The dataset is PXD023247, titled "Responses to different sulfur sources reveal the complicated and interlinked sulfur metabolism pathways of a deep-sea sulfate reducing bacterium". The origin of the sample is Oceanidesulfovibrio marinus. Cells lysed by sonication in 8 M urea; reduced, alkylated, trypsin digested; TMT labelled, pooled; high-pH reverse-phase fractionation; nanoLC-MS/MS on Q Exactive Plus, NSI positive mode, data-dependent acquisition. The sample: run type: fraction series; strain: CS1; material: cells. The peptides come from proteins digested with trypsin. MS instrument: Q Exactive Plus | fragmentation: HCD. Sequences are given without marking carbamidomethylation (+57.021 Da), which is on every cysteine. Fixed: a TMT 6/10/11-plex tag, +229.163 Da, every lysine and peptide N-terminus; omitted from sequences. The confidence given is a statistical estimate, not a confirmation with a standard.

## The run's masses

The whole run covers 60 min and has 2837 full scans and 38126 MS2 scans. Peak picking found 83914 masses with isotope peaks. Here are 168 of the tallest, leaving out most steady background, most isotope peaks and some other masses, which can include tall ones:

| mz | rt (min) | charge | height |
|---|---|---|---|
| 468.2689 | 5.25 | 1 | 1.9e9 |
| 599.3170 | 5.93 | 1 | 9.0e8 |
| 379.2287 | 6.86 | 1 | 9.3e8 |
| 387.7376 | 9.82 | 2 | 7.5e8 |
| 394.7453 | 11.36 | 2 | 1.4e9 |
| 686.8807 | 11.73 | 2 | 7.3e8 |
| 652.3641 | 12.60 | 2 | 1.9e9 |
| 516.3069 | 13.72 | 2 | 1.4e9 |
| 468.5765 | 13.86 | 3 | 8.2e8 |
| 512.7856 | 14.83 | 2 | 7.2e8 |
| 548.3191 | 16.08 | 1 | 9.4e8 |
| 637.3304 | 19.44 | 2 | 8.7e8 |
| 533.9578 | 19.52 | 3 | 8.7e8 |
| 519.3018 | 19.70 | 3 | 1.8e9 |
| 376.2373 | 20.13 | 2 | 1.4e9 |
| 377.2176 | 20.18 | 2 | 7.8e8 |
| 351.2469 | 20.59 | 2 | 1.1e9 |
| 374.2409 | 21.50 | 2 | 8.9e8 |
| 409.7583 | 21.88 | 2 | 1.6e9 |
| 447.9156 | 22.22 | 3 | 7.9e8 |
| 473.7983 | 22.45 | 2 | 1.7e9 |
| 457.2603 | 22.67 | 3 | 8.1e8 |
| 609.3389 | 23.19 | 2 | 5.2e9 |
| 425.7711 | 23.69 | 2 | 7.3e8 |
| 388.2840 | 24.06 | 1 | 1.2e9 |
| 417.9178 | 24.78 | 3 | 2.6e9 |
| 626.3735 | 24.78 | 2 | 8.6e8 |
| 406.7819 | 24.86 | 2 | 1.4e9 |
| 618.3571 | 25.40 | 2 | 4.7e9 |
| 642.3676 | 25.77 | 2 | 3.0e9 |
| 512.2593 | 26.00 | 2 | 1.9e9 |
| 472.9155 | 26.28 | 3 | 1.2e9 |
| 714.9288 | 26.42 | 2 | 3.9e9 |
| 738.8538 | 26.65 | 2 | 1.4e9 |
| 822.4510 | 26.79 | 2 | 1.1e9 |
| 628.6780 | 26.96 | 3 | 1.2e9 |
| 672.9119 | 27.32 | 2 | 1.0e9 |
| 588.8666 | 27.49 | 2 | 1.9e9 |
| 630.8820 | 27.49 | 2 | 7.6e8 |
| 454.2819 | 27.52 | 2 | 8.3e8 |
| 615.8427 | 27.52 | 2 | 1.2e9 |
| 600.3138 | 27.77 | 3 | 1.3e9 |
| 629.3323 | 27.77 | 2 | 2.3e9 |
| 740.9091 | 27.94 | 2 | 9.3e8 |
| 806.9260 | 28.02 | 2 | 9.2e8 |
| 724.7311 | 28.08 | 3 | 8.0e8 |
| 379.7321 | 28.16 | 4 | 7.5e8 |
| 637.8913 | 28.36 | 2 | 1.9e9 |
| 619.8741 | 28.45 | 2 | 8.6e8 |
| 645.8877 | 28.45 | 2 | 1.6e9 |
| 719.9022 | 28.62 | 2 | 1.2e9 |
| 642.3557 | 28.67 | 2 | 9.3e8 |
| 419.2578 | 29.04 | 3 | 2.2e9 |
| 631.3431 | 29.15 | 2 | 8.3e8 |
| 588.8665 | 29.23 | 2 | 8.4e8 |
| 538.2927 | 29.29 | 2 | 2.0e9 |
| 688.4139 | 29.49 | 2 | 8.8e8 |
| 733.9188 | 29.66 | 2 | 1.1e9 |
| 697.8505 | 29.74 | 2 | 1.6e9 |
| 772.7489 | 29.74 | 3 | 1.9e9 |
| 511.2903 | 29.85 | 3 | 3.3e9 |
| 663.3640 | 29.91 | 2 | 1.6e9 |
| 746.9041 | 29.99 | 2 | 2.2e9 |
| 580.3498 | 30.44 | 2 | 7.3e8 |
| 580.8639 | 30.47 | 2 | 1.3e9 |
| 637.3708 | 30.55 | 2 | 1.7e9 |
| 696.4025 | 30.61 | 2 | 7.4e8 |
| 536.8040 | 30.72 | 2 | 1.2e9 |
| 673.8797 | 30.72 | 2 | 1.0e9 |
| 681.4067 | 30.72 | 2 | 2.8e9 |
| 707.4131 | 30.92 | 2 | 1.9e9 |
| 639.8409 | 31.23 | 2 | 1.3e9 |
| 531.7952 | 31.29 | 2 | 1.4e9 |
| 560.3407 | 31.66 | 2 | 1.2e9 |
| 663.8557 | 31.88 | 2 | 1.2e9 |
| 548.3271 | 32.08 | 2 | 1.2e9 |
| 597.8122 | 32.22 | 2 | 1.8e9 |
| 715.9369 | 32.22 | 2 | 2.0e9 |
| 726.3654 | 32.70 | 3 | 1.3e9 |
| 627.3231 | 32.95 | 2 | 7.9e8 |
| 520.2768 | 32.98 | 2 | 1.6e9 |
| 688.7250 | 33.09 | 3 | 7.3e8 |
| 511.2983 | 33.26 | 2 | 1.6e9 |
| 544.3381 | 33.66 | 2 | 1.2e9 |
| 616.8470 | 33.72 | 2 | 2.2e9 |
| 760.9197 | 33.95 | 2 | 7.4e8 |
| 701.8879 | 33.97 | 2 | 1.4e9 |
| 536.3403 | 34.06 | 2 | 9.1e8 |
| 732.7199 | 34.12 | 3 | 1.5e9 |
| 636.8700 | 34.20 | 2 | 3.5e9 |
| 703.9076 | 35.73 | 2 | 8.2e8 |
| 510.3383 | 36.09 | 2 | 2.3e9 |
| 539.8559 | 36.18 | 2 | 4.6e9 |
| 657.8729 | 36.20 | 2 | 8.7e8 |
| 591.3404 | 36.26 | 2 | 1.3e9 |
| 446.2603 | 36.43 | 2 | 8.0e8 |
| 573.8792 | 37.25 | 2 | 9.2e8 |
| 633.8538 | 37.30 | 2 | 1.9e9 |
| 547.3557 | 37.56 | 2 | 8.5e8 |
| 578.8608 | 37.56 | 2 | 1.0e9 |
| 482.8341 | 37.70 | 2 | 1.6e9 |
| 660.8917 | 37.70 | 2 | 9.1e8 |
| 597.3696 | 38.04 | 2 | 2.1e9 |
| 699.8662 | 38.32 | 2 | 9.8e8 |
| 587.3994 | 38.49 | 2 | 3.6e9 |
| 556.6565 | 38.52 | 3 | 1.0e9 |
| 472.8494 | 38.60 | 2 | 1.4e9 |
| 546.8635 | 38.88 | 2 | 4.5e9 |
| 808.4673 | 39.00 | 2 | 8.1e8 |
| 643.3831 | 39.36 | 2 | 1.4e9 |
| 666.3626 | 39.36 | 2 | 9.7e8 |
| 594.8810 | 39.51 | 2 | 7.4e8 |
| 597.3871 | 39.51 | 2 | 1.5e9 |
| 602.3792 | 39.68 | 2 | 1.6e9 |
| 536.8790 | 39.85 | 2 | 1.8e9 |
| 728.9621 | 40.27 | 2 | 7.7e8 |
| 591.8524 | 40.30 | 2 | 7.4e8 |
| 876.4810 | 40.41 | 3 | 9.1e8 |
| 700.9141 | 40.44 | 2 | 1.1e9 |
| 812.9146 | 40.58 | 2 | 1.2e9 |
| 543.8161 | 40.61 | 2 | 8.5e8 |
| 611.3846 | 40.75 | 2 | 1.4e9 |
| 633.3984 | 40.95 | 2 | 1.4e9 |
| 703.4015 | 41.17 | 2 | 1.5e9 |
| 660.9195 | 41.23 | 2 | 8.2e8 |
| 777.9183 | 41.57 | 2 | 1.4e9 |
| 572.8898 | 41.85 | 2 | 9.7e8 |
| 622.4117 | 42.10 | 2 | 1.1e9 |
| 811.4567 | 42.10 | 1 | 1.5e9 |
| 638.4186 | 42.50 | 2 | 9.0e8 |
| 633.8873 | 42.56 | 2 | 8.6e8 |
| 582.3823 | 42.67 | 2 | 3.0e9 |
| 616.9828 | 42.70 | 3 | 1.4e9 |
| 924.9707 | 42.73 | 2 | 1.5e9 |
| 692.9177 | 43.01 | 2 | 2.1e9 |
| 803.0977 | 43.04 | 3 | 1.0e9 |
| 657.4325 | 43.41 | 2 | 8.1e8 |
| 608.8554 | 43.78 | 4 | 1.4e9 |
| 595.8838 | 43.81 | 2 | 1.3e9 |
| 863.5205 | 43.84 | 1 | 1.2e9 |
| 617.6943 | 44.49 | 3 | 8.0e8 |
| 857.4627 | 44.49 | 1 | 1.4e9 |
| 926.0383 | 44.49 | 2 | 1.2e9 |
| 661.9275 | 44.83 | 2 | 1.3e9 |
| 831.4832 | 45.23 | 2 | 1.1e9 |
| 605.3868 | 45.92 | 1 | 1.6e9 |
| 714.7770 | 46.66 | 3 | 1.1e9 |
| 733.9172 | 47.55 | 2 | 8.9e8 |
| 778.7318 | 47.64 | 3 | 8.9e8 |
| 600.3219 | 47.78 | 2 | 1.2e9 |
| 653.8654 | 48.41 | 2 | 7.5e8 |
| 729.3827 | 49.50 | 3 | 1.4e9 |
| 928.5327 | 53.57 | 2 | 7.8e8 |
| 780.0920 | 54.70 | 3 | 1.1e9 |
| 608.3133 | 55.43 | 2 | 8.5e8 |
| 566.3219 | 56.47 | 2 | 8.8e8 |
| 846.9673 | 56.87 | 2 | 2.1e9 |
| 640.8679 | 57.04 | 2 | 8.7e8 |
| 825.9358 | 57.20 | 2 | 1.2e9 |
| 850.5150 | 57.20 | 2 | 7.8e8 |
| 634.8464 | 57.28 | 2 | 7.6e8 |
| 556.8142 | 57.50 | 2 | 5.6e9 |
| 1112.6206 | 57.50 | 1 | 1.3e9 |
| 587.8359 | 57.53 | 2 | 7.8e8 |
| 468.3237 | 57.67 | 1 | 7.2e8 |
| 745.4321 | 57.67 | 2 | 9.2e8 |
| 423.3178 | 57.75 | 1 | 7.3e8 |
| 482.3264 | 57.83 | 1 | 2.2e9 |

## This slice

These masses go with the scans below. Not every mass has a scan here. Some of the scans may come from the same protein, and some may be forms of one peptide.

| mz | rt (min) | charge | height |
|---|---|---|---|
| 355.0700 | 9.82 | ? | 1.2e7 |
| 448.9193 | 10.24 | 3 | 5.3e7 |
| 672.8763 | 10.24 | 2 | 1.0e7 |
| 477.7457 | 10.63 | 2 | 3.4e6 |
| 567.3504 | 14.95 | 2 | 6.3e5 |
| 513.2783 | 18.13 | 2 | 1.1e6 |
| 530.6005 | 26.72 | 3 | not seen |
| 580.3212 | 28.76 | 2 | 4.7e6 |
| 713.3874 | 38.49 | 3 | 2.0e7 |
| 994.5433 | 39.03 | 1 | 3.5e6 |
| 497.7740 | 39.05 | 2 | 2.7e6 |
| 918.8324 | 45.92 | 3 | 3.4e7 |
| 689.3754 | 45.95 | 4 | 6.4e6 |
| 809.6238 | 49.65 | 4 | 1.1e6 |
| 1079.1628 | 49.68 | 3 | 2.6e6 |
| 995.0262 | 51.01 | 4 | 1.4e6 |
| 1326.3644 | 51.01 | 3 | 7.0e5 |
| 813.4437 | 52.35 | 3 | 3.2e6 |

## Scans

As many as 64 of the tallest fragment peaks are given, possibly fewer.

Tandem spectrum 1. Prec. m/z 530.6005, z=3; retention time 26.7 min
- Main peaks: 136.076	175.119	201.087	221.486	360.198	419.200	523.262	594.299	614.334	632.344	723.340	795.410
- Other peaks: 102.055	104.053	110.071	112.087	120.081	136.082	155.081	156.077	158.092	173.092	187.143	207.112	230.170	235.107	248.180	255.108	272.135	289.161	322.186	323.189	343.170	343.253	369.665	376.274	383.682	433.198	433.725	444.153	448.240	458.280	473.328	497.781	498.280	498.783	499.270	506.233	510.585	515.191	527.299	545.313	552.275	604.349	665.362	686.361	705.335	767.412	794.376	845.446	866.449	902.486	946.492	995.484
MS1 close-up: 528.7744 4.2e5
Fragment ions: 175.12 y1; 289.16 y2; 360.20 y3; 523.26 y4; 594.30 y5; 723.34 y6; 794.38 y7; 343.25 b1; 458.28 b2; 545.31 b3; 632.34 b4; 795.41 b5; 866.45 b6; 995.48 b7; 158.09 y1-NH3; 272.14 y2-NH3; 343.17 y3-NH3; 506.23 y4-NH3; 705.34 y6-H2O; 527.30 b3-H2O; 614.33 b4-H2O; 604.35 a4; 767.41 a5; 173.09 AE-CO internal; 201.09 AE internal; 207.11 YA-CO internal; 235.11 YA internal; 102.06 immonium E; 112.09 immonium R-NH3; 136.08 immonium Y; 230.17 tag ion
Possible sequences:
1) LDSSYAEAYANR at M+1 99%
Source protein: Uncharacterized protein (DQK91_01665, A0A6P1ZMY7)

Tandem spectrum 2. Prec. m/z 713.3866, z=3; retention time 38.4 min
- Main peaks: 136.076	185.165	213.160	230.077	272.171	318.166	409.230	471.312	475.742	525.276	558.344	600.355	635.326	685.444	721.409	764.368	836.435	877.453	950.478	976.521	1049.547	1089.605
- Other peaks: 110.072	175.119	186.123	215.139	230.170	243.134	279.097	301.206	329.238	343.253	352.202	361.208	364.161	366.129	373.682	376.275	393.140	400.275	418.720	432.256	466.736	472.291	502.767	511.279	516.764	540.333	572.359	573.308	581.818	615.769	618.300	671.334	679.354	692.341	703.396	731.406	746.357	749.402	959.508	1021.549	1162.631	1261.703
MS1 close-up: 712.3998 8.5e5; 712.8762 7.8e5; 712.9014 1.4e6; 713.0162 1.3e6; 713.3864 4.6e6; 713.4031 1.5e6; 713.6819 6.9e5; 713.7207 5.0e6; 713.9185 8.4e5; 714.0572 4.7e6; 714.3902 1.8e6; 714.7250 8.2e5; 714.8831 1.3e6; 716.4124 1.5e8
Fragment ions: 175.12 y1; 272.17 y2; 409.23 y3; 635.33 y5; 318.17 y5^2; 764.37 y6; 877.45 y7; 976.52 y8; 1089.61 y9; 301.21 b1; 400.28 b2; 471.31 b3; 558.34 b4; 721.41 b5; 836.44 b6; 950.48 b7; 1049.55 b8; 1162.63 b9; 1261.70 b10; 618.30 y5-NH3; 746.36 y6-H2O; 373.68 y6-H2O^2; 540.33 b4-H2O; 703.40 b5-H2O; 1021.55 a8; 185.17 VL-CO internal; 213.16 VL internal; 215.14 LE-CO internal; 230.08 DN internal; 243.13 LE internal; 279.10 YD internal; 364.16 PEH internal; 366.13 SYD internal; 393.14 YDN internal; 110.07 immonium H; 136.08 immonium Y; 230.17 tag ion
Possible sequences:
1) AVASYDNVLVLEPEHPR 99%
Source protein: Uncharacterized protein (DQK91_01665, A0A6P1ZMY7)

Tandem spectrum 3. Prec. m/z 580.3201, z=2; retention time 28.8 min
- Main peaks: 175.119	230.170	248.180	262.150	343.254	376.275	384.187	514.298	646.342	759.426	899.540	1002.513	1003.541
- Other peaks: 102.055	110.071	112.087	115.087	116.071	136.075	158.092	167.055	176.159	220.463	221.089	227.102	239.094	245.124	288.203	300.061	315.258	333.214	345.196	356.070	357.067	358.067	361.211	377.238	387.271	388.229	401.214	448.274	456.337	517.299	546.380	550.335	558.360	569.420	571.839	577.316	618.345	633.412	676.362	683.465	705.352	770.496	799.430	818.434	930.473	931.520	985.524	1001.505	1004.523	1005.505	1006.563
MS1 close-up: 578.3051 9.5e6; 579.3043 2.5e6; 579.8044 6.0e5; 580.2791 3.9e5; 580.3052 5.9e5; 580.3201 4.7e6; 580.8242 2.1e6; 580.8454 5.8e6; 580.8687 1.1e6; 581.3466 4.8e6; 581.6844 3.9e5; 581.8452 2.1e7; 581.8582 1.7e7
Fragment ions: 175.12 y1; 401.21 y3; 514.30 y4; 799.43 y7; 361.21 b1; 517.30 b3; 646.34 b4; 759.43 b5; 985.52 b7; 158.09 y1-NH3; 384.19 y3-NH3; 333.21 a1; 618.35 a4; 102.06 immonium E; 112.09 immonium R-NH3; 230.17 tag ion
Possible sequences:
1) MGVEIPER 95%
Source protein: NADH-quinone oxidoreductase subunit D (DQK91_08940, A0A6P1ZI24)

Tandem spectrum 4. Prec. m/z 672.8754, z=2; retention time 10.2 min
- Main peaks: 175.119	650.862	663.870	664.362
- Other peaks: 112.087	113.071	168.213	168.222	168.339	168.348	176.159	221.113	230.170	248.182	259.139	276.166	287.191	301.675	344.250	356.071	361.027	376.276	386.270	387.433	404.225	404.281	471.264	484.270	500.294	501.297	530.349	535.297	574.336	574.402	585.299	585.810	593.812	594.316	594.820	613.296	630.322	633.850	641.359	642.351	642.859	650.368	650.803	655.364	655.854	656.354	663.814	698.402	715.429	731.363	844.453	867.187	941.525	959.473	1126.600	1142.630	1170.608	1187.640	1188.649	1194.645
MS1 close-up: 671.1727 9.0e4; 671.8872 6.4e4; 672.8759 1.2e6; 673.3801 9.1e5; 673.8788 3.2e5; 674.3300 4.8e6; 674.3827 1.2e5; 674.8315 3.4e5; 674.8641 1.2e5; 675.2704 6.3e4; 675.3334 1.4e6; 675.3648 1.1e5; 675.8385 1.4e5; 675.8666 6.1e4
Fragment ions: 175.12 y1; 276.17 y2; 404.23 y3; 630.32 y5; 731.36 y6; 844.45 y7; 959.47 y8; 386.27 b1; 501.30 b2; 715.43 b4; 941.53 b6; 471.26 b6^2; 535.30 b7^2; 585.81 b8^2; 259.14 y2-NH3; 613.30 y5-NH3; 484.27 b2-NH3; 698.40 b4-NH3; 663.87 parent-H2O^2; 664.36 parent-NH3^2; 112.09 immonium R-NH3; 230.17 tag ion
Possible sequences:
1) RDLTPEQTR 99%
Source protein: NADH-quinone oxidoreductase subunit D (DQK91_08940, A0A6P1ZI24)

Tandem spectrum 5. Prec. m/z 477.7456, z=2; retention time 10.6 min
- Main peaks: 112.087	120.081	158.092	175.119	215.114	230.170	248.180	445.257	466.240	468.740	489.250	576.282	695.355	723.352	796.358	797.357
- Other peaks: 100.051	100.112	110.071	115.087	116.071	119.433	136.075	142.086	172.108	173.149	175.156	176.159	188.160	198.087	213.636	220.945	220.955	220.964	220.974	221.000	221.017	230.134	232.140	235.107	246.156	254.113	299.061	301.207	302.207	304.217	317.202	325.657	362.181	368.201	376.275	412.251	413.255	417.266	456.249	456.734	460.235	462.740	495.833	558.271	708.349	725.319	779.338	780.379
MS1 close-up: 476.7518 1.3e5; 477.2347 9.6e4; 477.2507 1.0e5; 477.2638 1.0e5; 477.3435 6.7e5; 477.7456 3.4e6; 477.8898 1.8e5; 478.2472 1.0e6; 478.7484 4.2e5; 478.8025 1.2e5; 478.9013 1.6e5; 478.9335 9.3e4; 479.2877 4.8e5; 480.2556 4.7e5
Fragment ions: 175.12 y1; 232.14 y2; 466.24 y4; 317.20 b1; 489.25 b3; 576.28 b4; 723.35 b5; 780.38 b6; 158.09 y1-NH3; 215.11 y2-NH3; 362.18 y3-NH3; 558.27 b4-H2O; 695.36 a5; 468.74 parent-H2O^2; 235.11 SF internal; 112.09 immonium R-NH3; 120.08 immonium F; 230.17 tag ion
Possible sequences:
1) SGDSFGR 95%
Source protein: Chorismate synthase (aroC, A0ABX6NEE7)

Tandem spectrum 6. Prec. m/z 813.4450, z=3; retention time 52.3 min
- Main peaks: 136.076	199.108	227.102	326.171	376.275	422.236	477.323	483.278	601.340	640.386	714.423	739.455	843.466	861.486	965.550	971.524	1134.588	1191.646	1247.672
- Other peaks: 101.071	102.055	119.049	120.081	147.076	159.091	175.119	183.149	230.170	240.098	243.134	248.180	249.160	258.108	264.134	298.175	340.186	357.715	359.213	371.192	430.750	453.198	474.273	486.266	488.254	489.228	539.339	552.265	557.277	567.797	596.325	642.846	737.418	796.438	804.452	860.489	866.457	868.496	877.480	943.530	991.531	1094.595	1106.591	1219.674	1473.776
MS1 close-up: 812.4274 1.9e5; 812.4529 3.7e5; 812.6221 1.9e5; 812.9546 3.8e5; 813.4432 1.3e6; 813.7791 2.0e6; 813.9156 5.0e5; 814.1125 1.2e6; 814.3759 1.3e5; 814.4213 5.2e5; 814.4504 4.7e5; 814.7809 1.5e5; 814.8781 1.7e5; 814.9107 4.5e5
Fragment ions: 376.28 y1; 477.32 y2; 640.39 y3; 739.46 y4; 868.50 y5; 965.55 y6; 483.28 y6^2; 1094.60 y7; 1191.65 y8; 596.33 y8^2; 359.21 b1; 488.25 b2; 601.34 b3; 714.42 b4; 843.47 b5; 971.52 b6; 1134.59 b7; 1247.67 b8; 1473.78 b10; 474.27 y6-H2O^2; 943.53 a6; 1106.59 a7; 1219.67 a8; 199.11 PE-CO internal; 227.10 PE internal; 240.10 EQ-H2O internal; 243.13 EL internal; 258.11 EQ internal; 326.17 PEV internal; 340.19 LPE internal; 371.19 LEQ internal; 453.20 PEPE internal; 552.27 PEPEV internal; 101.07 immonium Q; 102.06 immonium E; 136.08 immonium Y; 230.17 tag ion
Possible sequences:
1) EELLEQYLPEPEVYTK 99%
Source protein: Tfp pilus assembly protein PilF (DQK91_00695, A0A6P1ZPP2)

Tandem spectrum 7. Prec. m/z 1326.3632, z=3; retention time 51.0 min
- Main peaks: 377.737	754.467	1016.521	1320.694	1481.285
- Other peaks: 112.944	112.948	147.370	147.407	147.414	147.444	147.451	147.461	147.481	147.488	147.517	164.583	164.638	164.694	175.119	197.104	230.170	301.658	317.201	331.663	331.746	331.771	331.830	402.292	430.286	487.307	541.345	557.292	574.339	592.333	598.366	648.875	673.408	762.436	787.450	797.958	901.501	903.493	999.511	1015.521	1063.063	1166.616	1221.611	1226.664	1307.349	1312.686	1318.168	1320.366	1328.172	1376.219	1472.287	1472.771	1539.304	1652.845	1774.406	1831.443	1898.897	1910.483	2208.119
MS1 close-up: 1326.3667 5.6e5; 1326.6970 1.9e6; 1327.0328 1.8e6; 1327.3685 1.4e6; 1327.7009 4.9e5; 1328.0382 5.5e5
Fragment ions: 175.12 y1; 541.35 y5; 754.47 y7; 377.74 y7^2; 592.33 y12^2; 648.88 y13^2; 762.44 y16^2; 797.96 y17^2; 1063.06 y22^2; 1221.61 y25^2; 1376.22 y28^2; 1481.29 y30^2; 1652.85 y33^2; 1774.41 y36^2; 317.20 b1; 430.29 b2; 487.31 b3; 574.34 b4; 673.41 b5; 787.45 b6; 901.50 b7; 1016.52 b8; 1226.66 b10; 1166.62 y12-NH3; 903.49 y19-NH3^2; 1318.17 y27-NH3^2; 1472.29 y30-H2O^2; 1472.77 y30-NH3^2; 402.29 a2; 1320.37 parent-H2O^3; 1320.69 parent-NH3^3; 230.17 tag ion
Possible sequences:
1) SLGSVNNDPLVPIGMEQSSNNAGGILGGISDGRPVVAR 90%
Source protein: Chorismate synthase (aroC, A0ABX6NEE7)

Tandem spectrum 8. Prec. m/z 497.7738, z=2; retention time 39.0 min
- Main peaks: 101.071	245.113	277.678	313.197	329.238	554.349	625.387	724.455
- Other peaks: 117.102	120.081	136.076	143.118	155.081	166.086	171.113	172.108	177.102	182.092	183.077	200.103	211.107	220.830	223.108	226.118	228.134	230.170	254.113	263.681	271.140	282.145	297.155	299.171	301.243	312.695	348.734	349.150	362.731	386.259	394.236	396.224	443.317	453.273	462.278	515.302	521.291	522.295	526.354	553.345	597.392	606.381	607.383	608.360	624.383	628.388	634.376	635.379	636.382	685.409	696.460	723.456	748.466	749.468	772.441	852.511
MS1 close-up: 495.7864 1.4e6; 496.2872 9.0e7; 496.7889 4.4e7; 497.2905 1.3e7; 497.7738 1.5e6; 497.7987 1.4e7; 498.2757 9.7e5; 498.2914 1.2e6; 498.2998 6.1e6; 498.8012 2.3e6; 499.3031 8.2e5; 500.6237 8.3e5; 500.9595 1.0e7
Fragment ions: 166.09 y1; 223.11 y2; 386.26 b2; 515.30 b3; 628.39 b4; 685.41 b5; 772.44 b6; 349.15 y4-H2O; 120.08 immonium F; 230.17 tag ion
Possible sequences:
1) GVEIGSGF 85%
Source protein: Chorismate synthase (aroC, A0ABX6NEE7)

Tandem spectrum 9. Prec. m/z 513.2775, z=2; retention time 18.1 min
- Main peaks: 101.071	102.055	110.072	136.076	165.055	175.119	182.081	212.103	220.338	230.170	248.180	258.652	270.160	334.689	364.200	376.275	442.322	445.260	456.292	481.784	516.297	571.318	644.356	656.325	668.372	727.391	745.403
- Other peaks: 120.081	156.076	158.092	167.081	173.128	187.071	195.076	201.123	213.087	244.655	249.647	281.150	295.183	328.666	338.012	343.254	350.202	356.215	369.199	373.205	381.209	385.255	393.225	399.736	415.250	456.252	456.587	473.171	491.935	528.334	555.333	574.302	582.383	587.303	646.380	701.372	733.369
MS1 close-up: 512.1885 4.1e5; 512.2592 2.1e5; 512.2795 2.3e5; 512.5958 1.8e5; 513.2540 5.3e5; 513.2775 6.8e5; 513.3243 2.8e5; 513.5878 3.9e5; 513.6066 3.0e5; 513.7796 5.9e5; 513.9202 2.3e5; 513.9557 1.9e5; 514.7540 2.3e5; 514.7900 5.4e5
Fragment ions: 182.08 y1; 281.15 y2; 445.26 b2; 516.30 b3; 644.36 b4; 745.40 b5; 727.39 b5-H2O; 101.07 immonium Q; 136.08 immonium Y; 230.17 tag ion
Possible sequences:
1) NTAQTVY 95%
Source protein: Tfp pilus assembly protein PilF (DQK91_00695, A0A6P1ZPP2)

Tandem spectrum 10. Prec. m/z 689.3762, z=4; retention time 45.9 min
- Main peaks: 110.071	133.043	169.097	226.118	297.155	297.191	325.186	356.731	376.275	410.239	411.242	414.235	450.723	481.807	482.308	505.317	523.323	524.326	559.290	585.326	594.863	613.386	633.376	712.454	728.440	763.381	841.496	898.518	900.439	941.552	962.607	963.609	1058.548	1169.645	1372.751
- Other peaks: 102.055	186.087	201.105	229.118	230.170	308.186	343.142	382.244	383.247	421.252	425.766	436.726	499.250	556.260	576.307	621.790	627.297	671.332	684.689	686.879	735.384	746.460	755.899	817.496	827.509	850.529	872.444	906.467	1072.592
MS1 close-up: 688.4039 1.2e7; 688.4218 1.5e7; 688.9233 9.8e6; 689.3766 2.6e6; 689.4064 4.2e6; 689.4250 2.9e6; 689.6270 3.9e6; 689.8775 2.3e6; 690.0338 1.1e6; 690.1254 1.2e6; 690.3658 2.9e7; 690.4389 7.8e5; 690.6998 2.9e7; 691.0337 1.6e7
Fragment ions: 376.28 y1; 505.32 y2; 633.38 y3; 746.46 y4; 817.50 y5; 1372.75 y10; 686.88 y10^2; 613.39 b5; 712.45 b6; 841.50 b7; 898.52 b8; 1058.55 b9; 308.19 y3-H2O^2; 226.12 PAG internal; 325.19 PAGV internal; 556.26 PLSEE internal; 627.30 PLSEEA internal; 102.06 immonium E; 133.04 immonium C(cam); 230.17 tag ion
Possible sequences:
1) GLGGVVEGCPAGVPLSEEAIQEK 99%
Source protein: Chorismate synthase (aroC, A0ABX6NEE7)
Probable co-eluting peptide: DVDGFHPMNVGNLVLGR, charge 3, m/z 690.36; its peaks: 559.29 b3; 728.44 y7; 763.38 b5; 827.51 y8; 900.44 b6; 941.55 y9; 1072.59 y10; 1169.65 y11

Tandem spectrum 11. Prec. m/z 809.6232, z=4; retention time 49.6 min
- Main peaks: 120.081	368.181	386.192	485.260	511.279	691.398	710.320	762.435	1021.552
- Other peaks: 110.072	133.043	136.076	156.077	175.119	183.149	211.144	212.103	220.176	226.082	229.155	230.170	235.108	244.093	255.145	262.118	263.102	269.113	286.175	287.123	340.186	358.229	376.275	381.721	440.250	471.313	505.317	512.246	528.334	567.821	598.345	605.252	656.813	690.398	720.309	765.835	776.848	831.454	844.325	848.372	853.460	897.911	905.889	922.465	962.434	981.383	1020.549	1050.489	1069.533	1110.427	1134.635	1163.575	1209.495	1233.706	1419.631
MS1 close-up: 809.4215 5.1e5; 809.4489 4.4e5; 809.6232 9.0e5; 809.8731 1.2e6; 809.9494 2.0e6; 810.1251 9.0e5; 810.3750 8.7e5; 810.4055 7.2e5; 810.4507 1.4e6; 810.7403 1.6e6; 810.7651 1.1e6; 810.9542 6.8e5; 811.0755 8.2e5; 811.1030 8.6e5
Fragment ions: 175.12 y1; 512.25 y4; 844.33 y7; 981.38 y8; 1110.43 y9; 1209.50 y10; 605.25 y10^2; 1419.63 y12; 710.32 y12^2; 848.37 y14^2; 905.89 y15^2; 962.43 y16^2; 358.23 b1; 471.31 b2; 528.33 b3; 691.40 b4; 762.44 b5; 922.47 b6; 1069.53 b7; 765.84 y13-H2O^2; 340.19 EPI internal; 110.07 immonium H; 120.08 immonium F; 133.04 immonium C(cam); 136.08 immonium Y; 230.17 tag ion
Possible sequences:
1) QLGYACFNELDFEPIVEHGCDSYSR 99%
Source protein: NADH-quinone oxidoreductase subunit D (DQK91_08940, A0A6P1ZI24)

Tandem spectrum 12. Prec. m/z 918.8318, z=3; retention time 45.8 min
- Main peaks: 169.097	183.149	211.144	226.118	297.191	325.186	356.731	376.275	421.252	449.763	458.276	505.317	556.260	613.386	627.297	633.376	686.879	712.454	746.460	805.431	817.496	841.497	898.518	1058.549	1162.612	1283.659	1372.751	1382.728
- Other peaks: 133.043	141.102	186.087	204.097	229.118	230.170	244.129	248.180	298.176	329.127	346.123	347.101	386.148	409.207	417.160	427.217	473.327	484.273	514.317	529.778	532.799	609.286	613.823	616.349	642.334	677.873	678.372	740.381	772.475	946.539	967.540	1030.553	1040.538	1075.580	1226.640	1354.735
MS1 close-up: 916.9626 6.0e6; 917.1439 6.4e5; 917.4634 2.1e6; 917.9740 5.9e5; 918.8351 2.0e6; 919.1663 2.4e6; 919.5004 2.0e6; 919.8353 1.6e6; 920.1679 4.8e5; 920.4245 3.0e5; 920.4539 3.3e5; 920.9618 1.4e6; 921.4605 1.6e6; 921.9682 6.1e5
Same neutral mass as scan 10, in a different charge state and at about the same time. Recurring here: scan 10's b9, y1, y2, y3, y4, y5, y10 and y10^2.
Fragment ions: 376.28 y1; 505.32 y2; 633.38 y3; 746.46 y4; 817.50 y5; 946.54 y6; 1075.58 y7; 1162.61 y8; 1372.75 y10; 686.88 y10^2; 514.32 b4; 613.39 b5; 712.45 b6; 841.50 b7; 898.52 b8; 1058.55 b9; 1226.64 b11; 1283.66 b12; 1382.73 b13; 616.35 y3-NH3; 529.78 y7-NH3^2; 1354.74 y10-H2O; 677.87 y10-H2O^2; 1040.54 b9-H2O; 1030.55 a9; 141.10 PA-CO internal; 169.10 PA internal; 183.15 PL-CO internal; 211.14 PL internal; 226.12 PAG internal; 229.12 VE internal; 298.18 PLS internal; 325.19 PAGV internal; 329.13 CPA internal; 346.12 SEE internal; 347.10 EGC internal; 386.15 GCPA internal; 417.16 SEEA internal; 427.22 PLSE internal; 556.26 PLSEE internal; 627.30 PLSEEA internal; 133.04 immonium C(cam); 230.17 tag ion; 678.37 y10-H2O^2 M+1
Possible sequences:
1) GLGGVVEGCPAGVPLSEEAIQEK 99%
Source protein: Chorismate synthase (aroC, A0ABX6NEE7)

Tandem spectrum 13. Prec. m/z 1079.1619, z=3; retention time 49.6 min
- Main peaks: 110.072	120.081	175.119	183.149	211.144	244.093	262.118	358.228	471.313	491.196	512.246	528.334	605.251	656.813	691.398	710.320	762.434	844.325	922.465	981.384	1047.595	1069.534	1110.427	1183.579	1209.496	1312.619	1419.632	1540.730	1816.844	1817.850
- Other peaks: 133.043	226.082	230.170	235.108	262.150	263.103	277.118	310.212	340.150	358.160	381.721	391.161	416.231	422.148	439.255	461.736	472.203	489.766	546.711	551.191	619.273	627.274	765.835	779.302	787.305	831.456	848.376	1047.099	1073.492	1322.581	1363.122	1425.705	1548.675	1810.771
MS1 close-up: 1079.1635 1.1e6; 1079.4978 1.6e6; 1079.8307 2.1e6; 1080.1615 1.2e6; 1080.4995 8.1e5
Same neutral mass as scan 11, at another charge and at about the same time. Shared peaks include that scan's y7, y8, y9, y10, y10^2, y12, y12^2 and y14^2.
Fragment ions: 175.12 y1; 262.15 y2; 512.25 y4; 627.27 y5; 787.31 y6; 844.33 y7; 981.38 y8; 491.20 y8^2; 1110.43 y9; 1209.50 y10; 605.25 y10^2; 1322.58 y11; 1419.63 y12; 710.32 y12^2; 1548.68 y13; 848.38 y14^2; 1810.77 y15; 358.23 b1; 471.31 b2; 528.33 b3; 691.40 b4; 762.43 b5; 922.47 b6; 1069.53 b7; 1183.58 b8; 1312.62 b9; 1425.71 b10; 1540.73 b11; 1816.84 b13; 546.71 y9-H2O^2; 765.84 y13-H2O^2; 1073.49 parent-NH3^3; 183.15 PI-CO internal; 211.14 PI internal; 226.08 NE-H2O internal; 235.11 YA internal; 244.09 NE internal; 262.12 FN internal; 263.10 DF internal; 277.12 FE internal; 310.21 PIV internal; 340.15 ELD-H2O internal; 358.16 ELD internal; 391.16 FNE internal; 422.15 CFN internal; 439.26 EPIV internal; 472.20 NELD internal; 551.19 CFNE internal; 110.07 immonium H; 120.08 immonium F; 133.04 immonium C(cam); 230.17 tag ion; 1817.85 b13 M+1
Possible sequences:
1) QLGYACFNELDFEPIVEHGCDSYSR 99%
Source protein: NADH-quinone oxidoreductase subunit D (DQK91_08940, A0A6P1ZI24)

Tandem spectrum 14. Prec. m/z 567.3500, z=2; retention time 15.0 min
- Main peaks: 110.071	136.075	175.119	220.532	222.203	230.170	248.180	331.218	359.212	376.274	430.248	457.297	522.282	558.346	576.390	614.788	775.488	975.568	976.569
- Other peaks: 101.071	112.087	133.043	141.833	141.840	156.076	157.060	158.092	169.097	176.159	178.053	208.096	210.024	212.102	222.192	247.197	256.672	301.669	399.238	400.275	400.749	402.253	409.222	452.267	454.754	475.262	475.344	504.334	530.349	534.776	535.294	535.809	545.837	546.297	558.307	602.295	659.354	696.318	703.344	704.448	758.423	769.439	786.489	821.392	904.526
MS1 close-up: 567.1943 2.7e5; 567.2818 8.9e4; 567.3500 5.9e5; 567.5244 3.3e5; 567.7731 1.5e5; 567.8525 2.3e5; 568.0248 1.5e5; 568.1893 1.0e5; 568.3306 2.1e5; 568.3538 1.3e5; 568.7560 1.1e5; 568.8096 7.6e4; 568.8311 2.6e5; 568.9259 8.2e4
Fragment ions: 376.27 y1; 475.34 y2; 576.39 y3; 704.45 y5; 775.49 y6; 359.21 b1; 430.25 b2; 558.31 b4; 659.35 b5; 758.42 b6; 331.22 a1; 402.25 a2; 558.35 parent-H2O^2; 230.17 tag ion
Possible sequences:
1) EAGATVK 98%
Source protein: Protease (DQK91_14170, A0A6P1ZHW7)

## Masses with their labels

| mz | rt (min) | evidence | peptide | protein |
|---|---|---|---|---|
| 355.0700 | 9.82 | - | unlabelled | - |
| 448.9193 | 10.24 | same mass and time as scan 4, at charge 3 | RDLTPEQTR | NADH-quinone oxidoreductase subunit D (A0A6P1ZI24) |
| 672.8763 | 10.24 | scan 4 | RDLTPEQTR | NADH-quinone oxidoreductase subunit D (A0A6P1ZI24) |
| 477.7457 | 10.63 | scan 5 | SGDSFGR | aroC |
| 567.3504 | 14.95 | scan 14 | EAGATVK | Protease (A0A6P1ZHW7) |
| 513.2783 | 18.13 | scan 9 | NTAQTVY | Tfp pilus assembly protein PilF (A0A6P1ZPP2) |
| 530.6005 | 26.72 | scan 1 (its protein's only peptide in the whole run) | LDSSYAEAYANR at M+1 | Uncharacterized protein (A0A6P1ZMY7) (rests on one peptide) |
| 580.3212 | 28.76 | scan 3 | MGVEIPER | NADH-quinone oxidoreductase subunit D (A0A6P1ZI24) |
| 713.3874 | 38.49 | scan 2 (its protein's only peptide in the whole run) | AVASYDNVLVLEPEHPR | Uncharacterized protein (A0A6P1ZMY7) (rests on one peptide) |
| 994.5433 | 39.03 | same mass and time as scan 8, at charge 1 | GVEIGSGF | aroC |
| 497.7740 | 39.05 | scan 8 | GVEIGSGF | aroC |
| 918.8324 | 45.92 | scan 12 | GLGGVVEGCPAGVPLSEEAIQEK | aroC |
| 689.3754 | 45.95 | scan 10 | GLGGVVEGCPAGVPLSEEAIQEK | aroC |
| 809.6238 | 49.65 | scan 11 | QLGYACFNELDFEPIVEHGCDSYSR | NADH-quinone oxidoreductase subunit D (A0A6P1ZI24) |
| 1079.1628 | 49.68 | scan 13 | QLGYACFNELDFEPIVEHGCDSYSR | NADH-quinone oxidoreductase subunit D (A0A6P1ZI24) |
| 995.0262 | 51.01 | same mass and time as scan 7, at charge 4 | SLGSVNNDPLVPIGMEQSSNNAGGILGGISDGRPVVAR | aroC |
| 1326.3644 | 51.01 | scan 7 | SLGSVNNDPLVPIGMEQSSNNAGGILGGISDGRPVVAR | aroC |
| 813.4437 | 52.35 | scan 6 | EELLEQYLPEPEVYTK | Tfp pilus assembly protein PilF (A0A6P1ZPP2) |

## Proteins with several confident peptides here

- Scans 1 and 2: 2 peptides of Uncharacterized protein (DQK91_01665, A0A6P1ZMY7). These scans cover residues 122-138 and 200-211 of its 245 residues.
- Scans 3, 4, 11 and 13: 3 peptides of NADH-quinone oxidoreductase subunit D (DQK91_08940, A0A6P1ZI24). These scans cover residues 83-90, 158-166 and 228-252 of its 358 residues.
- Scans 5, 7, 8, 10 and 12: 4 peptides of Chorismate synthase (aroC, A0ABX6NEE7). These scans cover residues 2-8, 22-44, 245-252 and 257-294 of its 359 residues.
- Scans 6 and 9: 2 peptides of Tfp pilus assembly protein PilF (DQK91_00695, A0A6P1ZPP2). These scans cover residues 34-40 and 72-87 of its 262 residues.